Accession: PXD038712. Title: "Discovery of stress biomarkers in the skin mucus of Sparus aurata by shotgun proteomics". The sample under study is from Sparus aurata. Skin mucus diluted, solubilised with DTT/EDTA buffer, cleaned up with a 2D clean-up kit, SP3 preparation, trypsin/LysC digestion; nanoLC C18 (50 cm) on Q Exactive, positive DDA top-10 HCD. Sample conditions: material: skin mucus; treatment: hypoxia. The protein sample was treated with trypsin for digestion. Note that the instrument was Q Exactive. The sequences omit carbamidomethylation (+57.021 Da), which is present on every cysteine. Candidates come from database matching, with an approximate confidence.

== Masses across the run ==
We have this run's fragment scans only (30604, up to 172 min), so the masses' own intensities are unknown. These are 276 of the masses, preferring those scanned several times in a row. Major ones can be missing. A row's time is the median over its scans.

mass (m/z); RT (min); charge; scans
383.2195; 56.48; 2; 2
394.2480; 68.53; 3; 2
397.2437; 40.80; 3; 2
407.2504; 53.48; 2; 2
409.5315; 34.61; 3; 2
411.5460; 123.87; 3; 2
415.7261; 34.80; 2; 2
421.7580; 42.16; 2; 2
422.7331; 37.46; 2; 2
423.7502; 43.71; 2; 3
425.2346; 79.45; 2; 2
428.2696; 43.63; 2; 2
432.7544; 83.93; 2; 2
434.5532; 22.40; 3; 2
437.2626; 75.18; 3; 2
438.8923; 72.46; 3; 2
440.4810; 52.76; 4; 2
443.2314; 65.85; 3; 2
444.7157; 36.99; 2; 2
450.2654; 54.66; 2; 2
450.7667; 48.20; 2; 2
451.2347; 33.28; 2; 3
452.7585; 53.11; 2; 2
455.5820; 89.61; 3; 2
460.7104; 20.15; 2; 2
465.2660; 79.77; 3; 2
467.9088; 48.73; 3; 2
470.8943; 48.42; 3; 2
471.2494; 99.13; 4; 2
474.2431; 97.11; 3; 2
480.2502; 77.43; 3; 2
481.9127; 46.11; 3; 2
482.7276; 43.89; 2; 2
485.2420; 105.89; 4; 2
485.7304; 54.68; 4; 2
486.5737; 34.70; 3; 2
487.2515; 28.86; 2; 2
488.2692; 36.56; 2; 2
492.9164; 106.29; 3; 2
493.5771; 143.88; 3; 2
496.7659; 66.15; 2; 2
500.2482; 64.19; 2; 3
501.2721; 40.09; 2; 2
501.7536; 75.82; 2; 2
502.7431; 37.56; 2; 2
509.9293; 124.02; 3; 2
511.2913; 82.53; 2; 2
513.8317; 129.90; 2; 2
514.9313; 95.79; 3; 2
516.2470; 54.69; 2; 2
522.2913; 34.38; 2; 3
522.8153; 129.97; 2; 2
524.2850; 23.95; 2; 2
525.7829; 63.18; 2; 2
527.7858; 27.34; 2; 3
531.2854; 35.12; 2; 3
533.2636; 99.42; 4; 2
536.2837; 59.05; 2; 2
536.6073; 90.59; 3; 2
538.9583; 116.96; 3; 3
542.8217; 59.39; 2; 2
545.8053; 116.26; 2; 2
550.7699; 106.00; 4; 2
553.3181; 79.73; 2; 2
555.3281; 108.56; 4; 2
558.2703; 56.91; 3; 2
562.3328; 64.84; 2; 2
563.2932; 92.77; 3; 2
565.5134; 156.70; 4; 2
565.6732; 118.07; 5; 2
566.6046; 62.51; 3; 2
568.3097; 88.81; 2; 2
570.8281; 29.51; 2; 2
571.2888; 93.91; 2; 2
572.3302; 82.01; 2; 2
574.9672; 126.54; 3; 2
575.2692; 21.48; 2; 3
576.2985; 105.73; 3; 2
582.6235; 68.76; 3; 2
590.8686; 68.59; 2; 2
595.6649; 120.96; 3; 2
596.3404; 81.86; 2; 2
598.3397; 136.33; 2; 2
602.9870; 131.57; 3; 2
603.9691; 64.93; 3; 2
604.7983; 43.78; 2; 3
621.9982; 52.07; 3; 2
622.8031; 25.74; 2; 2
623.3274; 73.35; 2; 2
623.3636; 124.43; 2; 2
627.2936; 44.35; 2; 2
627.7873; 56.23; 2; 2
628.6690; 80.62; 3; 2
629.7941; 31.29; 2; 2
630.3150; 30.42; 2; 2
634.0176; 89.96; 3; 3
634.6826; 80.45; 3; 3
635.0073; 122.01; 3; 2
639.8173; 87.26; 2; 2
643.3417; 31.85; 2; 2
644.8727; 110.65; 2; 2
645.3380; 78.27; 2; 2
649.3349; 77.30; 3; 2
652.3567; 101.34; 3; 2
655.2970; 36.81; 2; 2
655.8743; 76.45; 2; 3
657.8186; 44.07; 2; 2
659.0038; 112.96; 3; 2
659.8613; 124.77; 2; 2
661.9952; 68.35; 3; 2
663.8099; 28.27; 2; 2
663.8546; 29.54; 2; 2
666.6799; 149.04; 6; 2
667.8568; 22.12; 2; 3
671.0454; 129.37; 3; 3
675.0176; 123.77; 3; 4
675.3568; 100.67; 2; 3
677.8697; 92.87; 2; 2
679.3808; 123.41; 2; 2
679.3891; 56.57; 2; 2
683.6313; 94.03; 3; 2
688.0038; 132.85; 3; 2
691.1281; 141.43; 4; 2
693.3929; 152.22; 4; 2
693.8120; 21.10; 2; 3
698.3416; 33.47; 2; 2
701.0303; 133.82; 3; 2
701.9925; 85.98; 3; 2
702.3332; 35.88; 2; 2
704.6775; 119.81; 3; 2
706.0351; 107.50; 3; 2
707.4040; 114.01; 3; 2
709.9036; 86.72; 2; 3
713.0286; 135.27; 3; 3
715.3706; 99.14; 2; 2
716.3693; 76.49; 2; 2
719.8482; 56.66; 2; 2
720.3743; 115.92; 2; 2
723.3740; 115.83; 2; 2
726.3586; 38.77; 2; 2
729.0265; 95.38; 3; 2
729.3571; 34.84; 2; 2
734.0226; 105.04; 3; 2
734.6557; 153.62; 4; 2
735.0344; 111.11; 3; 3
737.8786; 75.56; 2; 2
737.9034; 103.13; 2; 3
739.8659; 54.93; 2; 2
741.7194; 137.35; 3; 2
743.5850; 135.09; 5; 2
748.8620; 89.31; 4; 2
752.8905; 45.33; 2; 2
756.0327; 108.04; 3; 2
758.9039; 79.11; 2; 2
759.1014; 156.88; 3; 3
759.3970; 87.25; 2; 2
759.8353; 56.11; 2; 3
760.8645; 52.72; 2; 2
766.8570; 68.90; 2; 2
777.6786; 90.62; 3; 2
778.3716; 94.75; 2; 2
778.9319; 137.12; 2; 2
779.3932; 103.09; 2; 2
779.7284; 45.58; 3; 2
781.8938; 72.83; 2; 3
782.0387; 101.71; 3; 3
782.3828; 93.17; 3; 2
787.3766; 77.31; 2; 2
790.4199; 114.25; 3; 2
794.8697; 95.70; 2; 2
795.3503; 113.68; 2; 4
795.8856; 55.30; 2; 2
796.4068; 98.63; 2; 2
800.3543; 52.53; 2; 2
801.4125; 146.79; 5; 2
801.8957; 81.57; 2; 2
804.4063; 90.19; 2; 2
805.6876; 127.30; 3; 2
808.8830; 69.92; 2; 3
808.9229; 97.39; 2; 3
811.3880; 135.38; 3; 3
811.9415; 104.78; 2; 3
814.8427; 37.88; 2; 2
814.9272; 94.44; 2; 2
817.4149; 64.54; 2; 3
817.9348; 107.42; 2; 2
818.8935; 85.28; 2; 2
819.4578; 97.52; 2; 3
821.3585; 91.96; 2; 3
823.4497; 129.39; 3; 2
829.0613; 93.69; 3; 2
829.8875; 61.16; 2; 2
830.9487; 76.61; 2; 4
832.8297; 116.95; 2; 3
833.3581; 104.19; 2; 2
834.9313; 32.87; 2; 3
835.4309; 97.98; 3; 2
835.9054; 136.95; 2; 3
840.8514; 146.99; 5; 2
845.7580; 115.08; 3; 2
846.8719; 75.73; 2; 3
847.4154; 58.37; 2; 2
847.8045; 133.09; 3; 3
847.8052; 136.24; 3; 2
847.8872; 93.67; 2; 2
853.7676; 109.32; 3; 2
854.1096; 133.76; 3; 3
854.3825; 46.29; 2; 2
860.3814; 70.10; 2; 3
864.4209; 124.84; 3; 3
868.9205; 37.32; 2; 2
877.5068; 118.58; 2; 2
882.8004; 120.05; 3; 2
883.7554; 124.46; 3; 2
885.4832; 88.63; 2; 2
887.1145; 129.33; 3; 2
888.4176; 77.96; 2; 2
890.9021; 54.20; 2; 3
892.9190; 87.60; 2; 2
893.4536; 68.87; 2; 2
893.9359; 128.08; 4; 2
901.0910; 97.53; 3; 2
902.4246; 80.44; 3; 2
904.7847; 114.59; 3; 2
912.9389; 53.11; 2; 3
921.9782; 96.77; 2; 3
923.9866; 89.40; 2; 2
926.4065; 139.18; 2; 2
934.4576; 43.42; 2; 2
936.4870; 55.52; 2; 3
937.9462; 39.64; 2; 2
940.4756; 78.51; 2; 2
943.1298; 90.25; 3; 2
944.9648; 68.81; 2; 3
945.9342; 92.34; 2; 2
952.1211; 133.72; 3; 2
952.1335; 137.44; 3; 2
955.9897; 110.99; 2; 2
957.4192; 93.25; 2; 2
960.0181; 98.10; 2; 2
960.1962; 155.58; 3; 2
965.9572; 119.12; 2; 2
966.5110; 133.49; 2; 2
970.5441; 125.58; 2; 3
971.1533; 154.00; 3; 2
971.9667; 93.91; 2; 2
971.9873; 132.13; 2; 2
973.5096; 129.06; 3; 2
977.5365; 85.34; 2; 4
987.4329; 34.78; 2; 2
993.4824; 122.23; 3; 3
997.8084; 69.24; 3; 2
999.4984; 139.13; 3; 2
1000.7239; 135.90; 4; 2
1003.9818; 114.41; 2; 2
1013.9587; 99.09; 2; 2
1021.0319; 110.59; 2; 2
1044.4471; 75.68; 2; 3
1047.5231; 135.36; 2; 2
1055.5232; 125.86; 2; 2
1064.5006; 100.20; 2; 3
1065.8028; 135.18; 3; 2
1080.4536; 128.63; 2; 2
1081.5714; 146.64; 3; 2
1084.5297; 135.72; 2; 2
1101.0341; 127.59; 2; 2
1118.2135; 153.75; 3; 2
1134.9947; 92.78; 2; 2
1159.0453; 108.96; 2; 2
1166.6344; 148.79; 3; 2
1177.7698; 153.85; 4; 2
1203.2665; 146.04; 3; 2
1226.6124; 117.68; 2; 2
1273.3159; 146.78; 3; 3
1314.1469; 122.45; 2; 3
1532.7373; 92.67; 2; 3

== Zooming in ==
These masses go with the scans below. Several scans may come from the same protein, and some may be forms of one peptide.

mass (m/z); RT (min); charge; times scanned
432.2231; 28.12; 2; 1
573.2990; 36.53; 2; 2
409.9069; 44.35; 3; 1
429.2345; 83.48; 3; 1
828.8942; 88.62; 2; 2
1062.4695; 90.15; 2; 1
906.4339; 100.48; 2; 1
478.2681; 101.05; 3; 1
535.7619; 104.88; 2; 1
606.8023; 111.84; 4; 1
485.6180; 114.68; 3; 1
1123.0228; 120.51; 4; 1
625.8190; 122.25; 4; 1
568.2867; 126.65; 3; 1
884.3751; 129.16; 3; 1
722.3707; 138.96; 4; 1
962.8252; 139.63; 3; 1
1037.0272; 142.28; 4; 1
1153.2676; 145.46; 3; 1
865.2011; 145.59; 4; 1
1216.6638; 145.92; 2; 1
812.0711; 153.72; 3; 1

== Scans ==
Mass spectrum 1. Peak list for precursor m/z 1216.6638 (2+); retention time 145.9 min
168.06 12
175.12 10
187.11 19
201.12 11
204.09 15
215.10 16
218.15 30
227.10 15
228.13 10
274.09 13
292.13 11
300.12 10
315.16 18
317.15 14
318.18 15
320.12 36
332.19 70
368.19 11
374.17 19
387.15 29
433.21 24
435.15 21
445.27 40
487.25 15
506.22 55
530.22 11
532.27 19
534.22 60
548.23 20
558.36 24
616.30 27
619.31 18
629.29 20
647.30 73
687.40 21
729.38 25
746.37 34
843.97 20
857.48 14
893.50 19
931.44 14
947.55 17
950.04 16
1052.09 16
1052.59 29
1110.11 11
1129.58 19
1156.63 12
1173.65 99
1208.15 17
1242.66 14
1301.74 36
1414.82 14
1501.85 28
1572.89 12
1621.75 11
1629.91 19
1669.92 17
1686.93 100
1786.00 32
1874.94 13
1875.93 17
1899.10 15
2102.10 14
Candidate: DVDGFLVGGASLKPEFIEIINAK (90%)
Protein: Triosephosphate isomerase (TPI1, A0A671Y7U2)
Peaks accounted for:
- a2, 187.11
- y2-NH3, 201.12
- b2, 215.10
- y2, 218.15
- PE internal, 227.10
- IN internal, 228.13
- y3-NH3, 315.16
- GFL internal, 318.18
- DGF internal, 320.12
- y3, 332.19
- PEF internal, 374.17
- b4, 387.15
- DGFL internal, 433.21
- y4, 445.27
- PEFI internal, 487.25
- a5, 506.22
- b5, 534.22
- y5, 558.36
- PEFIE internal, 616.30
- a6, 619.31
- b6-H2O, 629.29
- b6, 647.30
- y6, 687.40
- PEFIEI internal, 729.38
- b7, 746.37
- y16++, 843.97
- y17++, 893.50
- b10, 931.44
- y8, 947.55
- y18++, 950.04
- y20++, 1052.09
- y20++ iso1, 1052.59
- y10-NH3, 1156.63
- y10, 1173.65
- y11, 1301.74
- y12, 1414.82
- y13, 1501.85
- y14, 1572.89
- y15, 1629.91
- y16-NH3, 1669.92
- y16, 1686.93
- y17, 1786.00
- b18, 1874.94
- b18 iso1, 1875.93
- y18, 1899.10

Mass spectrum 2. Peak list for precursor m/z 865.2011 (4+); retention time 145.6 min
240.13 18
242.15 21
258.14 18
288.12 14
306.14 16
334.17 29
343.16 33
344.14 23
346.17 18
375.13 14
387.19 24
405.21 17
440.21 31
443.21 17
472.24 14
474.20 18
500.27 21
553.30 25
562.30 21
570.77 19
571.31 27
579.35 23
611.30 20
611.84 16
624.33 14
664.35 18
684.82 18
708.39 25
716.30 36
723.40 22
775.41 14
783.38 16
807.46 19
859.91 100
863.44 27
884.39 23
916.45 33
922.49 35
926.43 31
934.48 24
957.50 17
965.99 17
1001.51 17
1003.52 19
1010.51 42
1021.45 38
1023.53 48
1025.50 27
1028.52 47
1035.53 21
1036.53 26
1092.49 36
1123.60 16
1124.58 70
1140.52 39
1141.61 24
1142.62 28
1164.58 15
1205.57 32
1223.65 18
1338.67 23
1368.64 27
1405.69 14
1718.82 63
Candidate: VSAEIAPDVQIVAYAVLPSETVIAHSADFSTEK (99%)
Protein: Alpha-2-macroglobulin bait region domain-containing protein (LOC115568978, A0A671UBV1)
Peaks accounted for:
- b3-H2O, 240.13
- b3, 258.14
- SAE internal, 288.12
- AYA internal, 306.14
- VAY internal, 334.17
- DVQ internal, 343.16
- b4, 387.19
- VAYA internal, 405.21
- PDVQ internal, 440.21
- b5, 500.27
- b6-H2O, 553.30
- b6, 571.31
- y5, 611.30
- b8, 783.38
- y16++, 859.91
- y8, 884.39
- y17++, 916.45
- y18++, 965.99
- y19++, 1001.51
- b10, 1010.51
- y9, 1021.45
- y10, 1092.49
- b11, 1123.60
- y11, 1205.57
- y13, 1405.69
- y16, 1718.82

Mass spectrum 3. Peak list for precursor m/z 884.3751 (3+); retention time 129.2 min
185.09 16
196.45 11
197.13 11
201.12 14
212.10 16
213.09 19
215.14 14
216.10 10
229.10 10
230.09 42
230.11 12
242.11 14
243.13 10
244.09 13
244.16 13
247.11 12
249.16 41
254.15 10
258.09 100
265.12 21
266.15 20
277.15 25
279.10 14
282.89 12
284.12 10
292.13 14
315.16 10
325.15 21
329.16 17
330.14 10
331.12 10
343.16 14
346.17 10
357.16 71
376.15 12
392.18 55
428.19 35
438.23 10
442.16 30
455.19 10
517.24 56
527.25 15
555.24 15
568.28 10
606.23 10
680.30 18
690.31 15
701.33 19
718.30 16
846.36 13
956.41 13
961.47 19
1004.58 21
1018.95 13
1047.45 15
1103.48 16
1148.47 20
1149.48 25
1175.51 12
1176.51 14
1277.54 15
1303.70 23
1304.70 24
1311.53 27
Candidate: IYDYYQTSDQAETEYTYPCVAA (90%)
Protein: a variant or close relative of Alpha-2-macroglobulin bait region domain-containing protein (LOC115568978, A0A671UBV1)
Peaks accounted for:
- a2, 249.16
- b2, 277.15
- SDQ internal, 331.12
- PCV internal, 357.16
- b3, 392.18
- PCVA internal, 428.19
- YDY internal, 442.16
- YYQ internal, 455.19
- y5, 517.24
- a4, 527.25
- b4, 555.24
- y6, 680.30
- a5, 690.31
- b5, 718.30
- b6, 846.36
- b10, 1277.54

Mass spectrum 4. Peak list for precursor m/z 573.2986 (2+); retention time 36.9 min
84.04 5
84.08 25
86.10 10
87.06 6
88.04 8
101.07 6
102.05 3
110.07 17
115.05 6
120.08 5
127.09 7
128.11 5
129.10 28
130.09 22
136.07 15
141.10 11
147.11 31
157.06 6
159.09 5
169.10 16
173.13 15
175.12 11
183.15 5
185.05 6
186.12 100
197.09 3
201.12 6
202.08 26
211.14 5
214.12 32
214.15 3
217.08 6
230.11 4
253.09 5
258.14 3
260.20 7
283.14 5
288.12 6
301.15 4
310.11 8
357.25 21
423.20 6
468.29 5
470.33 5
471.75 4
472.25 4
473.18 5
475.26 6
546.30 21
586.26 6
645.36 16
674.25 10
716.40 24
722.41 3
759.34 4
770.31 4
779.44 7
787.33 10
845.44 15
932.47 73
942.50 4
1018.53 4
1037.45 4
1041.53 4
Candidate: NVSEAVANSVR (99%)
Protein: Triosephosphate isomerase (TPI1, A0A671Y7U2)
Peaks accounted for:
- Imm-E-H2O, 84.04
- a1, 87.06
- Imm-E, 102.05
- y1, 175.12
- a2, 186.12
- b2-NH3, 197.09
- NS internal, 202.08
- b2, 214.12
- SE internal, 217.08
- b3-H2O, 283.14
- SEA internal, 288.12
- b3, 301.15
- y4, 475.26
- y5, 546.30
- y6, 645.36
- y7, 716.40
- y8, 845.44
- y9, 932.47

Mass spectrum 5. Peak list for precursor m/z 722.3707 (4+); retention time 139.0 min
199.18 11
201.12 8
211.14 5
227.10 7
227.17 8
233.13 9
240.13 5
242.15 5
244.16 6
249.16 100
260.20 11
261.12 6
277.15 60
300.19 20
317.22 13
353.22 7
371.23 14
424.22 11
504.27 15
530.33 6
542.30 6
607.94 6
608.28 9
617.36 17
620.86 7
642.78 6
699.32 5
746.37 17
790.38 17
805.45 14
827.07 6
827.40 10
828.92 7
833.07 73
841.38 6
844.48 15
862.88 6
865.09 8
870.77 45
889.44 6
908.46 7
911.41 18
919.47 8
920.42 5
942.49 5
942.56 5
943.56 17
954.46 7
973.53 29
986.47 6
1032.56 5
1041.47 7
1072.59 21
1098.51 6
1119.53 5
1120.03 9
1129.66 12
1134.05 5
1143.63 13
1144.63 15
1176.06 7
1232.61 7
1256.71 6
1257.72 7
Candidate: YILPYPPDRDDRGDAHTVFQNVGLK (90%)
Protein: Alpha-2-macroglobulin bait region domain-containing protein (LOC115568978, A0A671UBV1)
Peaks accounted for:
- IL-CO internal, 199.18
- TV internal, 201.12
- LP internal, 211.14
- IL internal, 227.17
- PY-CO internal, 233.13
- a2, 249.16
- y2, 260.20
- PY internal, 261.12
- b2, 277.15
- y3-NH3, 300.19
- y3, 317.22
- y5, 530.33
- y20+++, 746.37
- y7, 805.45
- y15++, 828.92
- y22+++, 833.07
- y23+++, 870.77
- y24+++, 908.46

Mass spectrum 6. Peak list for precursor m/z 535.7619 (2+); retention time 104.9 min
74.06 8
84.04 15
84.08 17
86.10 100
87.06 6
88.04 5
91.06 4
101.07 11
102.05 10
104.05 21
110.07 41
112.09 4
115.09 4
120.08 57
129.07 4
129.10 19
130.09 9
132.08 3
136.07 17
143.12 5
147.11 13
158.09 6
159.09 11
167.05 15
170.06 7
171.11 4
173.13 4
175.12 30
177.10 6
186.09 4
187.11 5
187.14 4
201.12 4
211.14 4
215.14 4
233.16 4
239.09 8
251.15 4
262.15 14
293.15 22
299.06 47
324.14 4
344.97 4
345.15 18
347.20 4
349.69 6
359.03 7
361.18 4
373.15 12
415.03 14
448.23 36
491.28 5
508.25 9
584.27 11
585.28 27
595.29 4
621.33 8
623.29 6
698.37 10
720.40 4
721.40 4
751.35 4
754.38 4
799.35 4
Candidate: [-17.0265]-QGGFLHWSR (99%)
Protein: Alpha-2-macroglobulin bait region domain-containing protein (LOC115568978, A0A671UBV1)
Peaks accounted for:
- a1, 84.04
- Imm-L/I, 86.10
- Imm-Q, 101.07
- Imm-H, 110.07
- Imm-R-NH3, 112.09
- Imm-F, 120.08
- y1-NH3, 158.09
- Imm-W, 159.09
- y1, 175.12
- LH internal, 251.15
- y2, 262.15
- y4++, 293.15
- HW internal, 324.14
- a4, 345.15
- y5++, 349.69
- b4, 373.15
- y3, 448.23
- y4, 585.28
- a6, 595.29
- b6, 623.29
- y5, 698.37

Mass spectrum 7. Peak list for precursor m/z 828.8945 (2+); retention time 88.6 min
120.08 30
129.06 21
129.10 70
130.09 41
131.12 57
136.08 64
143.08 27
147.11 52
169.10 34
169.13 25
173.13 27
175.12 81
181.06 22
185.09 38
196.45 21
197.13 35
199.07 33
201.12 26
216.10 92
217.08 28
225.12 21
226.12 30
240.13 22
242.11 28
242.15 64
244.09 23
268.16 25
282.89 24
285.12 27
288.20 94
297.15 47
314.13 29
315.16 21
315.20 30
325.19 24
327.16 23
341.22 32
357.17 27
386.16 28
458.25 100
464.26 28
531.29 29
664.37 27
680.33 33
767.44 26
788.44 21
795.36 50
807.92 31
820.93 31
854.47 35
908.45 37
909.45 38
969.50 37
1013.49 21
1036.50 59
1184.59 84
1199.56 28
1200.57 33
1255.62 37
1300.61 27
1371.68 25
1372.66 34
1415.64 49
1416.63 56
Candidate: LQDTYQLDSEAFAR (99%)
Protein: procollagen-proline 4-dioxygenase (P4HA2, A0A671XF98)
Peaks accounted for:
- Imm-F, 120.08
- Imm-Y, 136.08
- y1, 175.12
- b2-NH3, 225.12
- b2, 242.15
- b3, 357.17
- y4, 464.26
- y6, 680.33
- y7, 795.36
- y8, 908.45
- y8 iso1, 909.45
- y9, 1036.50
- y10, 1199.56
- y10 iso1, 1200.57
- y11, 1300.61
- y12, 1415.64
- y12 iso1, 1416.63

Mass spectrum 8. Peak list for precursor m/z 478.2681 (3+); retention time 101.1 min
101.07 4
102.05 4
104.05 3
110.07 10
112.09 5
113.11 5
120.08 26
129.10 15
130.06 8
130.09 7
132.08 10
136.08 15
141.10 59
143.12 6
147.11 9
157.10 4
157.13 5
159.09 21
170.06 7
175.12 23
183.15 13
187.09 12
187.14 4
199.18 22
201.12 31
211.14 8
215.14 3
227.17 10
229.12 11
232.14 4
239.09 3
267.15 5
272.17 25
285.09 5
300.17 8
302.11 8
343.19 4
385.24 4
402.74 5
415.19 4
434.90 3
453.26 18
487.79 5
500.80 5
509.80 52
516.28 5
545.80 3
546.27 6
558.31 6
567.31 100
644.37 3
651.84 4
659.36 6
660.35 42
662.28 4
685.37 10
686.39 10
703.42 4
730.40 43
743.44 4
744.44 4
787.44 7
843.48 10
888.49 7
Candidate: LWDLTTGLTTRR (99%)
Protein: Small ribosomal subunit protein RACK1 (RACK1, A0A671VDH3)
Peaks accounted for:
- Imm-R-NH3, 112.09
- Imm-W, 159.09
- y1, 175.12
- LT-CO internal, 187.14
- DL-CO internal, 201.12
- LT internal, 215.14
- DL internal, 229.12
- a2, 272.17
- b2, 300.17
- WD internal, 302.11
- y7++, 402.74
- b3, 415.19
- y8++, 453.26
- y9-H2O++, 500.80
- y9++, 509.80
- y4-NH3, 516.28
- y10-H2O++, 558.31
- y10++, 567.31
- y11-NH3++, 651.84
- y11++, 660.35
- y6-NH3, 686.39
- y6, 703.42
- y7-NH3, 787.44
- y8-NH3, 888.49

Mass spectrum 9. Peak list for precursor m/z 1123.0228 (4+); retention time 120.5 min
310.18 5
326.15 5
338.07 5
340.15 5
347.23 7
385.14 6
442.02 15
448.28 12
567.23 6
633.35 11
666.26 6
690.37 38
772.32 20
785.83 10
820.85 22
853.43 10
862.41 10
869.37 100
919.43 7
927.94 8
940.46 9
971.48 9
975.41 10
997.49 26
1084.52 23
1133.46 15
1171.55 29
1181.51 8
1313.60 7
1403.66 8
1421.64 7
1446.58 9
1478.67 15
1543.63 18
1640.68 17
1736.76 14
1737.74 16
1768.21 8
Candidate: no confident match

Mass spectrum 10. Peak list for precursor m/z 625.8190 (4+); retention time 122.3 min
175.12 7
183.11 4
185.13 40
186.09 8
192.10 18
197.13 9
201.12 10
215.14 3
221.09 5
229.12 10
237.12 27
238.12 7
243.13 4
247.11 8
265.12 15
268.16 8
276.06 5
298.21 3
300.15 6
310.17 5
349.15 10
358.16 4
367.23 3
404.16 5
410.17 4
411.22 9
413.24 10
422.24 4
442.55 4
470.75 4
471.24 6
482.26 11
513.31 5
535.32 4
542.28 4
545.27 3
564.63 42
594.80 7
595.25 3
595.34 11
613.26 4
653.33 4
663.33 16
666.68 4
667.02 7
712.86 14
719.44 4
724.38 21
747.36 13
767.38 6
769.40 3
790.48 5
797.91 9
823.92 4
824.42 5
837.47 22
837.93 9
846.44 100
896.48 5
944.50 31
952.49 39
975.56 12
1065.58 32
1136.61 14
Candidate: YTYGQPVPGIVHVEMCRPLQR (99%)
Protein: Alpha-2-macroglobulin bait region domain-containing protein (LOC115568978, A0A671UBV1)
Peaks accounted for:
- y1, 175.12
- GQ internal, 186.09
- PV internal, 197.13
- VE-CO internal, 201.12
- YG internal, 221.09
- VE internal, 229.12
- a2, 237.12
- b2-H2O, 247.11
- b2, 265.12
- PGI internal, 268.16
- YGQ internal, 349.15
- VPGI internal, 367.23
- b3-H2O, 410.17
- QPVP internal, 422.24
- y10+++, 442.55
- y4, 513.31
- y8++, 545.27
- y14+++, 564.63
- y9++, 594.80
- b5-H2O, 595.25
- b5, 613.26
- y10++, 663.33
- y11++, 712.86
- y12++, 769.40
- y13++, 797.91
- y14-NH3++, 837.93
- y14++, 846.44
- y16++, 944.50
Probably co-isolated: LALDIEIATYK (2+), giving b2 185.13, b3 298.21, y2 310.17, y3 411.22, b4 413.24, y4 482.26, y5 595.34, y6 724.38, y7 837.47, y8 952.49, y9 1065.58, y10 1136.61

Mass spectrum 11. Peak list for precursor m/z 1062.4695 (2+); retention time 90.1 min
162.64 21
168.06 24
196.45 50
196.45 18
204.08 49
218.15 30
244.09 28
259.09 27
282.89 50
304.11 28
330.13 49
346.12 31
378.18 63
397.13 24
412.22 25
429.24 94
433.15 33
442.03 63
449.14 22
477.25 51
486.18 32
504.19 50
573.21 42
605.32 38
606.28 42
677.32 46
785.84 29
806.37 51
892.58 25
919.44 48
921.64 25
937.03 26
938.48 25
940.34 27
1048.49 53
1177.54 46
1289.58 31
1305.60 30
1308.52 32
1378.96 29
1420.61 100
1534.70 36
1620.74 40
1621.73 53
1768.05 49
Candidate: SSEEASIDQEEIEAEVCAK (99%)
Protein: a variant or close relative of Alpha-2-macroglobulin bait region domain-containing protein (LOC115568978, A0A671UBV1)
Peaks accounted for:
- y2, 218.15
- DQ internal, 244.09
- EE internal, 259.09
- b3, 304.11
- EEA internal, 330.13
- SEE internal, 346.12
- y3, 378.18
- b4, 433.15
- y4, 477.25
- b5-H2O, 486.18
- b5, 504.19
- b6-H2O, 573.21
- y5, 606.28
- y6, 677.32
- y7, 806.37
- y8, 919.44
- y9, 1048.49
- y10, 1177.54
- y11, 1305.60
- y12, 1420.61
- y14, 1620.74

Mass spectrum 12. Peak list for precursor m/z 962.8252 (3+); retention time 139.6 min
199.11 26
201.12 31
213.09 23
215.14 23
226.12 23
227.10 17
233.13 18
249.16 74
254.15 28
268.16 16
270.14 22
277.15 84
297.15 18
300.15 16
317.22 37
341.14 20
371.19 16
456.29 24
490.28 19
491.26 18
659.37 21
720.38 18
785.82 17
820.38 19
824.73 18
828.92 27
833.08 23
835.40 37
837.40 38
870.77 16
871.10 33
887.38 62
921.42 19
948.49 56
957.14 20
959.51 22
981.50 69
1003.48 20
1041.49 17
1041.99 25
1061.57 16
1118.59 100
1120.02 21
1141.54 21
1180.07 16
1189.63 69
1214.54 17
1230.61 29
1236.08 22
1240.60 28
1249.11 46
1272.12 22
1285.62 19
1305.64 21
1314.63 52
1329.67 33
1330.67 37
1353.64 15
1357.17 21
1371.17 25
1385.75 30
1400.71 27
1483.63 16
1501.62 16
Same neutral mass as scan 5, at another charge. Shared peaks include scan 5's b2, y3, y15++, y22+++ and y23+++.
Candidate: YILPYPPDRDDRGDAHTVFQNVGLK (90%)
Protein: Alpha-2-macroglobulin bait region domain-containing protein (LOC115568978, A0A671UBV1)
Peaks accounted for:
- a2, 249.16
- b2, 277.15
- y3, 317.22
- y15++, 828.92
- y22+++, 833.08
- b14++, 837.40
- y23+++, 870.77
- y23+++ iso1, 871.10
- prec-NH3+++, 957.14
- b18++, 1041.49
- b18++ iso1, 1041.99
- b10, 1230.61
- b21++, 1236.08
- y22-NH3++, 1240.60
- y22++, 1249.11
- b22++, 1285.62
- y23++, 1305.64

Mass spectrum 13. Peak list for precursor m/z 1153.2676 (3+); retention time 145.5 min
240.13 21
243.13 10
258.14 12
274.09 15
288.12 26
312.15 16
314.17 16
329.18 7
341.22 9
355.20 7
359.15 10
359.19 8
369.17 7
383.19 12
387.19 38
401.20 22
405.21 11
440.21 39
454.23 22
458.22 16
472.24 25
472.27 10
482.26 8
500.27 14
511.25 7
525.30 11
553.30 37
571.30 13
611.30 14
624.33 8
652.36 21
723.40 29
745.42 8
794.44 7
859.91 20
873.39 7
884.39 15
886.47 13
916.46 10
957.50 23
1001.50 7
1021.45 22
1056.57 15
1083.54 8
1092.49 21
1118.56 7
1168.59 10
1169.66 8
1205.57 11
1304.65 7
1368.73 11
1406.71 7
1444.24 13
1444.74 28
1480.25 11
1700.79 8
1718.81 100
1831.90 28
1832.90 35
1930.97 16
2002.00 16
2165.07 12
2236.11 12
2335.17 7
The same neutral mass as scan 2, at another charge and at about the same time. Recurring here: that scan's y8, y9, y10, y11, y16, y16++, y17++ and y19++.
Candidate: VSAEIAPDVQIVAYAVLPSETVIAHSADFSTEK (99%)
Protein: Alpha-2-macroglobulin bait region domain-containing protein (LOC115568978, A0A671UBV1)
Peaks accounted for:
- b3-H2O, 240.13
- EI internal, 243.13
- b3, 258.14
- SAE internal, 288.12
- PDV internal, 312.15
- AEI internal, 314.17
- VQI internal, 341.22
- y3-H2O, 359.19
- b4-H2O, 369.17
- APDV internal, 383.19
- b4, 387.19
- SAEI internal, 401.20
- VAYA internal, 405.21
- PDVQ internal, 440.21
- a5, 472.27
- b5-H2O, 482.26
- b5, 500.27
- b6-H2O, 553.30
- b6, 571.30
- y5, 611.30
- PDVQIV internal, 652.36
- y16++, 859.91
- y8, 884.39
- y17++, 916.46
- y19++, 1001.50
- y9, 1021.45
- y10, 1092.49
- y21++, 1118.56
- y11, 1205.57
- y12, 1304.65
- y27++, 1444.24
- y27++ iso1, 1444.74
- y16-H2O, 1700.79
- y16, 1718.81
- y17, 1831.90
- y17 iso1, 1832.90
- y18, 1930.97
- y19, 2002.00
- y20, 2165.07
- y21, 2236.11
- y22, 2335.17

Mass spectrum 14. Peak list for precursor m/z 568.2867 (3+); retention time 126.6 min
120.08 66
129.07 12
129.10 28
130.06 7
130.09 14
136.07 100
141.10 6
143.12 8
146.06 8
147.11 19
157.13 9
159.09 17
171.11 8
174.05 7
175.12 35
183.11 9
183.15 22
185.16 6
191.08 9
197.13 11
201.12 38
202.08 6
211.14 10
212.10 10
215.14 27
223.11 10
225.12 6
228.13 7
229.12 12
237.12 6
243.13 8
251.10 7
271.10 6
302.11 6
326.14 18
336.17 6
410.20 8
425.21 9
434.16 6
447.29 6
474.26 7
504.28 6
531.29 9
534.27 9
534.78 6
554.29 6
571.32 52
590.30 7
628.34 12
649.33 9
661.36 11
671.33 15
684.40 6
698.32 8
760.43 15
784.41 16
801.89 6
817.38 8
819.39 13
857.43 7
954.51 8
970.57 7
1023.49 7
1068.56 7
Candidate: ELYTQNGILHMLDR (90%)
Protein: RNA polymerase II subunit A C-terminal domain phosphatase SSU72 (SSU72L6, A0A671TGL8)
Peaks accounted for:
- Imm-Y, 136.07
- y1, 175.12
- a2, 215.14
- b2-H2O, 225.12
- b2, 243.13
- y5++, 336.17
- y4, 534.27
- y9++, 534.78
- y10-NH3++, 590.30
- y11++, 649.33
- y5, 671.33
- y6, 784.41
- y8, 954.51
- y9, 1068.56

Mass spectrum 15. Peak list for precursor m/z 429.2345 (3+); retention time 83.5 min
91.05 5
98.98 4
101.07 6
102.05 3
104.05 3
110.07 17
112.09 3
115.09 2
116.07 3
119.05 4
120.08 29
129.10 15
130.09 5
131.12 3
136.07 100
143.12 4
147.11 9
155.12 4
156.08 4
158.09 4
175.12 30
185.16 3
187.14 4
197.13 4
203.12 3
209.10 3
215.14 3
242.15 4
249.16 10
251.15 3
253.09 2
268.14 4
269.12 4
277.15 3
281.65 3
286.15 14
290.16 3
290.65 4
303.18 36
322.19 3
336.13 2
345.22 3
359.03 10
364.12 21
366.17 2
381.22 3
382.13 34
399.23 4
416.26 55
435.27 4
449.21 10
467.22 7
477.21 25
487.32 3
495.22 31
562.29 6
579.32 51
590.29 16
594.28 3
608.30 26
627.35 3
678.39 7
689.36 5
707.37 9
Candidate: EDHILVYLQR (99%)
Protein: Alpha-2-macroglobulin bait region domain-containing protein (LOC115568978, A0A671UBV1)
Peaks accounted for:
- Imm-Q, 101.07
- a1, 102.05
- Imm-H, 110.07
- Imm-R-NH3, 112.09
- Imm-Y, 136.07
- y1-NH3, 158.09
- y1, 175.12
- LQ internal, 242.15
- YL-CO internal, 249.16
- HI internal, 251.15
- DH internal, 253.09
- YL internal, 277.15
- y4-NH3++, 281.65
- y2-NH3, 286.15
- y4++, 290.16
- y2, 303.18
- b3-H2O, 364.12
- DHI internal, 366.17
- b3, 382.13
- y3-NH3, 399.23
- y3, 416.26
- a4, 467.22
- b4-H2O, 477.21
- b4, 495.22
- y4-NH3, 562.29
- y4, 579.32
- b5-H2O, 590.29
- b5, 608.30
- y5, 678.39
- b6-H2O, 689.36
- b6, 707.37

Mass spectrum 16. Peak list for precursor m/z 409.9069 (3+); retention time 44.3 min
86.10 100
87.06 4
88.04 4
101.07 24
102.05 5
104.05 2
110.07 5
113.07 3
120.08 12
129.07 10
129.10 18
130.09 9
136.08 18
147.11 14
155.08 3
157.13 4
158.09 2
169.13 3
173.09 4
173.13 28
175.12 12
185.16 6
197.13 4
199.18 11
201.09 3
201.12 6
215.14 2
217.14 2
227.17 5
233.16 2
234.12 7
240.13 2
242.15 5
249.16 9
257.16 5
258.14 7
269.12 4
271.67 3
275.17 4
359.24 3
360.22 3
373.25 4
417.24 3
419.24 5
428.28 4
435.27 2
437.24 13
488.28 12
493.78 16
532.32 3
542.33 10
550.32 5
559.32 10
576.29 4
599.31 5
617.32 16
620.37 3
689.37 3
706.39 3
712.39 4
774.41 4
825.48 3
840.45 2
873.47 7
Candidate: GALLVDRVEQK (99%)
Protein: Alpha-2-macroglobulin bait region domain-containing protein (LOC115568978, A0A671UBV1)
Peaks accounted for:
- Imm-L/I, 86.10
- Imm-D, 88.04
- a2, 101.07
- Imm-E, 102.05
- b2, 129.07
- y1-H2O, 129.10
- y1-NH3, 130.09
- y1, 147.11
- LL-CO internal, 199.18
- LL internal, 227.17
- b3, 242.15
- y2-H2O, 257.16
- y2-NH3, 258.14
- y2, 275.17
- y7++, 437.24
- y8++, 493.78
- y9++, 550.32
- y6, 774.41
- y7, 873.47

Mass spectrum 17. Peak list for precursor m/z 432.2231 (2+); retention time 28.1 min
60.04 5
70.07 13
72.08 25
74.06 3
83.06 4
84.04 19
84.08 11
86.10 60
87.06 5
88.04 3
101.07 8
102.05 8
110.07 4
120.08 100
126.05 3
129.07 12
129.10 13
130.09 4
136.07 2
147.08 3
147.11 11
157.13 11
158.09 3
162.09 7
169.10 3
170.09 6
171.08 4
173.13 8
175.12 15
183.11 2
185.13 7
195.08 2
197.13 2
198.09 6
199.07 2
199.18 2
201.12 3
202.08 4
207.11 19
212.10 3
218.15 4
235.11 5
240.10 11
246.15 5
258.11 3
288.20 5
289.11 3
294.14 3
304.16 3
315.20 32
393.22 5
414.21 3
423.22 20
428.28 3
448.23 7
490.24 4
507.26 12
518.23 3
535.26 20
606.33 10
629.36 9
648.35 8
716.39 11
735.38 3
Candidate: QSLSCLR (98%)
Protein: Alpha-2-macroglobulin bait region domain-containing protein (LOC115568978, A0A671UBV1)
Peaks accounted for:
- Imm-S, 60.04
- Imm-Q-NH3, 84.04
- Imm-L/I, 86.10
- a1, 101.07
- y1-NH3, 158.09
- y1, 175.12
- b2-H2O, 198.09
- b2-NH3, 199.07
- y2, 288.20
- prec-H2O++, 423.22
- y3, 448.23
- y4-NH3, 518.23
- y4, 535.26
- y5, 648.35
- y6, 735.38

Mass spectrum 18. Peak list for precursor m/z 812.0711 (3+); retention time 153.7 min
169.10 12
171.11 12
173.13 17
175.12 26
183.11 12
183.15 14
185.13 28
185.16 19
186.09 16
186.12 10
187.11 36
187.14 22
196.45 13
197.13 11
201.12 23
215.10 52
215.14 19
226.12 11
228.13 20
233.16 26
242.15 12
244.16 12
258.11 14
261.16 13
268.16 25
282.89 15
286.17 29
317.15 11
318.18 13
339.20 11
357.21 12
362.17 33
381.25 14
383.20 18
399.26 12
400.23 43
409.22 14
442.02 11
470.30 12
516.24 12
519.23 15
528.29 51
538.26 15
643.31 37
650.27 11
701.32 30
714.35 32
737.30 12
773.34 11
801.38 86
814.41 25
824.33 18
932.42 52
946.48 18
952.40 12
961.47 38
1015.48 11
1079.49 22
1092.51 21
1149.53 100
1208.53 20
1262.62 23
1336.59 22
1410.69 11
Candidate: ALTLALTDWLQEFMSADQPGAR (99%)
Protein: protein O-GlcNAcase (ogal, A0A671TJV9)
Peaks accounted for:
- y1, 175.12
- b2, 185.13
- PGA internal, 226.12
- b3-H2O, 268.16
- b3, 286.17
- b4-H2O, 381.25
- y4-NH3, 383.20
- b4, 399.26
- y4, 400.23
- b5, 470.30
- LTDW internal, 516.24
- y5, 528.29
- y6, 643.31
- y7, 714.35
- y8, 801.38
- y9, 932.42
- y10, 1079.49
- y11, 1208.53
- y12, 1336.59

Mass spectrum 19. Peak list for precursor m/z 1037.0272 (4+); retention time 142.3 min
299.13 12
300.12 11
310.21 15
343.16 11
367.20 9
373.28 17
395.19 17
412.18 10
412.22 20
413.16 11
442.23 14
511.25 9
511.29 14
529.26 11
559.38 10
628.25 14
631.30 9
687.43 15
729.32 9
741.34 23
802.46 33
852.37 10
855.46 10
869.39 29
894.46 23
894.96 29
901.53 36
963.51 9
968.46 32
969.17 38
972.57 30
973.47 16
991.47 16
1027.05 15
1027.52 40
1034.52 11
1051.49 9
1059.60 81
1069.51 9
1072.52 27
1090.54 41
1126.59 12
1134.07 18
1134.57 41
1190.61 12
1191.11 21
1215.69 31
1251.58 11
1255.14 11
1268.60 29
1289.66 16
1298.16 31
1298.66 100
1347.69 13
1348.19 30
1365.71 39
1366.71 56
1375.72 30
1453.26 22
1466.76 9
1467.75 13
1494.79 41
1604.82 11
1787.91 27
Candidate: VSVEFSPSSAVPGEETNLQVTAQPDSLCGVSAVDQSVLIK (90%)
Protein: Alpha-2-macroglobulin bait region domain-containing protein (LOC115568978, A0A671UBV1)
Peaks accounted for:
- PDS internal, 300.12
- VDQ internal, 343.16
- y3, 373.28
- AQPD internal, 412.18
- PGEE internal, 413.16
- PSSAV internal, 442.23
- y5, 559.38
- PGEETN internal, 628.25
- b6-H2O, 631.30
- y6, 687.43
- y7, 802.46
- y17++, 894.46
- y17++ iso1, 894.96
- y8, 901.53
- y9, 972.57
- b10, 991.47
- y10, 1059.60
- b11-H2O, 1072.52
- b11, 1090.54
- y12, 1215.69
- y13, 1375.72
- y17, 1787.91
Probably co-isolated: NSPLVSQLSLYDIAHTPGVAADLSHIETR (3+), giving b3 299.13, b4 412.22, b5 511.29, y7 855.46, y13 1365.71, y14 1466.76

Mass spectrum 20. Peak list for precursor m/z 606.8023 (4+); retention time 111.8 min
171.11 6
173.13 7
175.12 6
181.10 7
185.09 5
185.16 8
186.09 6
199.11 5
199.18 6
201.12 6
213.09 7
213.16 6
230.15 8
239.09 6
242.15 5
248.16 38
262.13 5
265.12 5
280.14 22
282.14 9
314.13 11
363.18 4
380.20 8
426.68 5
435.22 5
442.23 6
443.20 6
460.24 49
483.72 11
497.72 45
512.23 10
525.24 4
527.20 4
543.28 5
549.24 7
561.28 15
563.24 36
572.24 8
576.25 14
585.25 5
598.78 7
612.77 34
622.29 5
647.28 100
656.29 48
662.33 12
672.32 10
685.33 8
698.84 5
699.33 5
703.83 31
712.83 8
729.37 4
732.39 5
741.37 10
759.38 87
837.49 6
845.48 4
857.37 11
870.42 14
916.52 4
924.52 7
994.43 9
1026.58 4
Candidate: AAHYEIGDHMVSLIQPTTPDTK (99%)
Protein: Alpha-2-macroglobulin bait region domain-containing protein (LOC115568978, A0A671UBV1)
Peaks accounted for:
- IG internal, 171.11
- SL-CO internal, 173.13
- PT-H2O internal, 181.10
- PD-CO internal, 185.09
- PT internal, 199.11
- SL internal, 201.12
- PD internal, 213.09
- y2-H2O, 230.15
- IQ internal, 242.15
- y2, 248.16
- b3-H2O, 262.13
- b3, 280.14
- TPD internal, 314.13
- y3, 363.18
- y7++, 380.20
- y8-H2O++, 435.22
- y4-H2O, 442.23
- b4, 443.20
- y4, 460.24
- b9++, 497.72
- PTTPD internal, 512.23
- y5-H2O, 543.28
- y5, 561.28
- b10++, 563.24
- b5, 572.24
- b11++, 612.77
- b12-H2O++, 647.28
- b12++, 656.29
- y6, 662.33
- b6, 685.33
- b13-H2O++, 703.83
- b13++, 712.83
- y7-H2O, 741.37
- y7, 759.38
- b8, 857.37
- b9, 994.43

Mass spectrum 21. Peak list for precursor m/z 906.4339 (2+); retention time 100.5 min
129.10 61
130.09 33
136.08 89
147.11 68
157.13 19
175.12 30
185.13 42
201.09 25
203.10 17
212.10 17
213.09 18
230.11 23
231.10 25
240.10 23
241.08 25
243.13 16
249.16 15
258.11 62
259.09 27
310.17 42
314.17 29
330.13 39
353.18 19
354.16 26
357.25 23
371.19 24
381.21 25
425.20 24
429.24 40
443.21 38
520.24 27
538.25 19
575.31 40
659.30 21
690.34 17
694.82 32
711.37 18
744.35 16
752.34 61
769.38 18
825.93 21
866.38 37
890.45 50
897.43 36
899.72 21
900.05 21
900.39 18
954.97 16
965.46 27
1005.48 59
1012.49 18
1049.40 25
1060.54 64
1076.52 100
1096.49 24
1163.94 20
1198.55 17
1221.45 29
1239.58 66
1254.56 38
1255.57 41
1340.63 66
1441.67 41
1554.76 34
Candidate: QELTTYADSLDSEALR (99%)
Protein: Apolipoprotein A-IV-like (LOC115566727, A0A671WJF9)
Peaks accounted for:
- Imm-Y, 136.08
- AL-CO internal, 157.13
- y1, 175.12
- AL internal, 185.13
- EA internal, 201.09
- TT internal, 203.10
- a2, 230.11
- b2-H2O, 240.10
- b2-NH3, 241.08
- EL internal, 243.13
- b2, 258.11
- EAL internal, 314.17
- b3-H2O, 353.18
- b3-NH3, 354.16
- b3, 371.19
- y5, 575.31
- y6, 690.34
- y8, 890.45
- prec-H2O++, 897.43
- y9, 1005.48
- y10, 1076.52
- y11, 1239.58
- y12, 1340.63
- y13, 1441.67
- y14, 1554.76

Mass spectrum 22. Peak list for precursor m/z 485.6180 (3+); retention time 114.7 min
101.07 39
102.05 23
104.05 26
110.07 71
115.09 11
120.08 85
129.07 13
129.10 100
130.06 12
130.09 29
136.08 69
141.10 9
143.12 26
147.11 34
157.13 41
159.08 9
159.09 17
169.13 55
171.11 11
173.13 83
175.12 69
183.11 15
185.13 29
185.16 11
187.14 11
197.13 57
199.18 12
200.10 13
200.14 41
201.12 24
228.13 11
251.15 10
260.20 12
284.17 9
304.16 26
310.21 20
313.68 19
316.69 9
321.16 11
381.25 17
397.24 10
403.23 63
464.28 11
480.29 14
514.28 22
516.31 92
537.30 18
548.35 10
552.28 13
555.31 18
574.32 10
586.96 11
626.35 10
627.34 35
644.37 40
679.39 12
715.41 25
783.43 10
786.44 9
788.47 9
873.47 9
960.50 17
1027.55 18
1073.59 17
Candidate: IAPVLSSAAQLVER picked at isotope +1 (99%)
Protein: Bifunctional coenzyme A synthase (COASY, A0A671YIP6)
Peaks accounted for:
- Imm-Q, 101.07
- Imm-E, 102.05
- a2, 157.13
- y1, 175.12
- b2, 185.13
- y2, 304.16
- PVL internal, 310.21
- y5-H2O++, 313.68
- b4, 381.25
- PVLS internal, 397.24
- y3, 403.23
- y4, 516.31
- y10++, 537.30
- PVLSSA internal, 555.31
- y5-NH3, 627.34
- y5, 644.37
- y6, 715.41
- y7, 786.44
- y8, 873.47
- y9, 960.50
- y10, 1073.59

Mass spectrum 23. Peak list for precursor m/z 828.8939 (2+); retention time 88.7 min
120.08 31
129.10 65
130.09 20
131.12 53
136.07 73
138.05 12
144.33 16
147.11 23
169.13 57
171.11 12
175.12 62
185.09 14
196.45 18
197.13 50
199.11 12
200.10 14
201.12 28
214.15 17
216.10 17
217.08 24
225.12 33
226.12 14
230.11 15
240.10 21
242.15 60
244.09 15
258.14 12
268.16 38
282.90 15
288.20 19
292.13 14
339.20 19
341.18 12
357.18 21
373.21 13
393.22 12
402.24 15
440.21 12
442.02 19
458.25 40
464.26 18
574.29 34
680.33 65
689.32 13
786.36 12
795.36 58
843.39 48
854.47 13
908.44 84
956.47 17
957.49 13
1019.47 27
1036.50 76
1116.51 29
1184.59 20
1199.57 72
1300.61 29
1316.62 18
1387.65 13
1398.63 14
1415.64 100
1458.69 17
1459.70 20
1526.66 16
Same precursor as scan 7 and at about the same time. Recurring here: that scan's y4, y6, y7, y8, y9, y10, y11 and y12.
Candidate: LQDTYQLDSEAFAR (99%)
Protein: procollagen-proline 4-dioxygenase (P4HA2, A0A671XF98)
Peaks accounted for:
- Imm-F, 120.08
- Imm-Y, 136.07
- y1, 175.12
- a2, 214.15
- QD-CO internal, 216.10
- DT internal, 217.08
- b2-NH3, 225.12
- b2, 242.15
- QD internal, 244.09
- YQ internal, 292.13
- b3, 357.18
- y3, 393.22
- b4-H2O, 440.21
- y4, 464.26
- y6, 680.33
- y7, 795.36
- y8, 908.44
- y9-NH3, 1019.47
- y9, 1036.50
- y10, 1199.57
- y11, 1300.61
- y12, 1415.64
- y13-NH3, 1526.66

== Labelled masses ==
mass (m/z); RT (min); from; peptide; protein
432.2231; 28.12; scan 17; QSLSCLR; Alpha-2-macroglobulin bait region domain-containing protein (A0A671UBV1)
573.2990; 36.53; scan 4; NVSEAVANSVR; TPI1
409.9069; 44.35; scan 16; GALLVDRVEQK; Alpha-2-macroglobulin bait region domain-containing protein (A0A671UBV1)
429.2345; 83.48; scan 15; EDHILVYLQR; Alpha-2-macroglobulin bait region domain-containing protein (A0A671UBV1)
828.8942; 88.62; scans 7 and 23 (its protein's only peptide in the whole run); LQDTYQLDSEAFAR; P4HA2 (rests on one peptide)
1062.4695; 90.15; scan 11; SSEEASIDQEEIEAEVCAK; a variant or close relative of Alpha-2-macroglobulin bait region domain-containing protein (A0A671UBV1)
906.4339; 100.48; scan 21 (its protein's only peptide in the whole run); QELTTYADSLDSEALR; Apolipoprotein A-IV-like (A0A671WJF9) (rests on one peptide)
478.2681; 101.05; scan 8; LWDLTTGLTTRR; RACK1
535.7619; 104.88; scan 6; [-17.0265]-QGGFLHWSR; Alpha-2-macroglobulin bait region domain-containing protein (A0A671UBV1)
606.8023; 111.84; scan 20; AAHYEIGDHMVSLIQPTTPDTK; Alpha-2-macroglobulin bait region domain-containing protein (A0A671UBV1)
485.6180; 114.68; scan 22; IAPVLSSAAQLVER picked at isotope +1; COASY
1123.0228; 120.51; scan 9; unlabelled; -
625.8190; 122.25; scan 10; YTYGQPVPGIVHVEMCRPLQR; Alpha-2-macroglobulin bait region domain-containing protein (A0A671UBV1)
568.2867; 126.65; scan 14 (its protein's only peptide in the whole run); ELYTQNGILHMLDR; SSU72L6 (rests on one peptide)
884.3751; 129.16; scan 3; IYDYYQTSDQAETEYTYPCVAA; a variant or close relative of Alpha-2-macroglobulin bait region domain-containing protein (A0A671UBV1)
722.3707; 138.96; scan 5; YILPYPPDRDDRGDAHTVFQNVGLK; Alpha-2-macroglobulin bait region domain-containing protein (A0A671UBV1)
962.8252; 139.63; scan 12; YILPYPPDRDDRGDAHTVFQNVGLK; Alpha-2-macroglobulin bait region domain-containing protein (A0A671UBV1)
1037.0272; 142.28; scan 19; VSVEFSPSSAVPGEETNLQVTAQPDSLCGVSAVDQSVLIK; Alpha-2-macroglobulin bait region domain-containing protein (A0A671UBV1)
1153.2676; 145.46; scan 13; VSAEIAPDVQIVAYAVLPSETVIAHSADFSTEK; Alpha-2-macroglobulin bait region domain-containing protein (A0A671UBV1)
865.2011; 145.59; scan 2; VSAEIAPDVQIVAYAVLPSETVIAHSADFSTEK; Alpha-2-macroglobulin bait region domain-containing protein (A0A671UBV1)
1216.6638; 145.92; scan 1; DVDGFLVGGASLKPEFIEIINAK; TPI1
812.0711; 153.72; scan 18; ALTLALTDWLQEFMSADQPGAR; ogal

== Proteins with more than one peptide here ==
- Scans 1 and 4: 2 peptides of Triosephosphate isomerase (TPI1, A0A671Y7U2). These scans cover residues 185-195 and 215-237 of its 238 residues.
- Scans 2, 3, 5, 6, 10, 11, 12, 13, 15, 16, 17, 19 and 20: 11 peptides of Alpha-2-macroglobulin bait region domain-containing protein (LOC115568978, A0A671UBV1) or of its close relatives.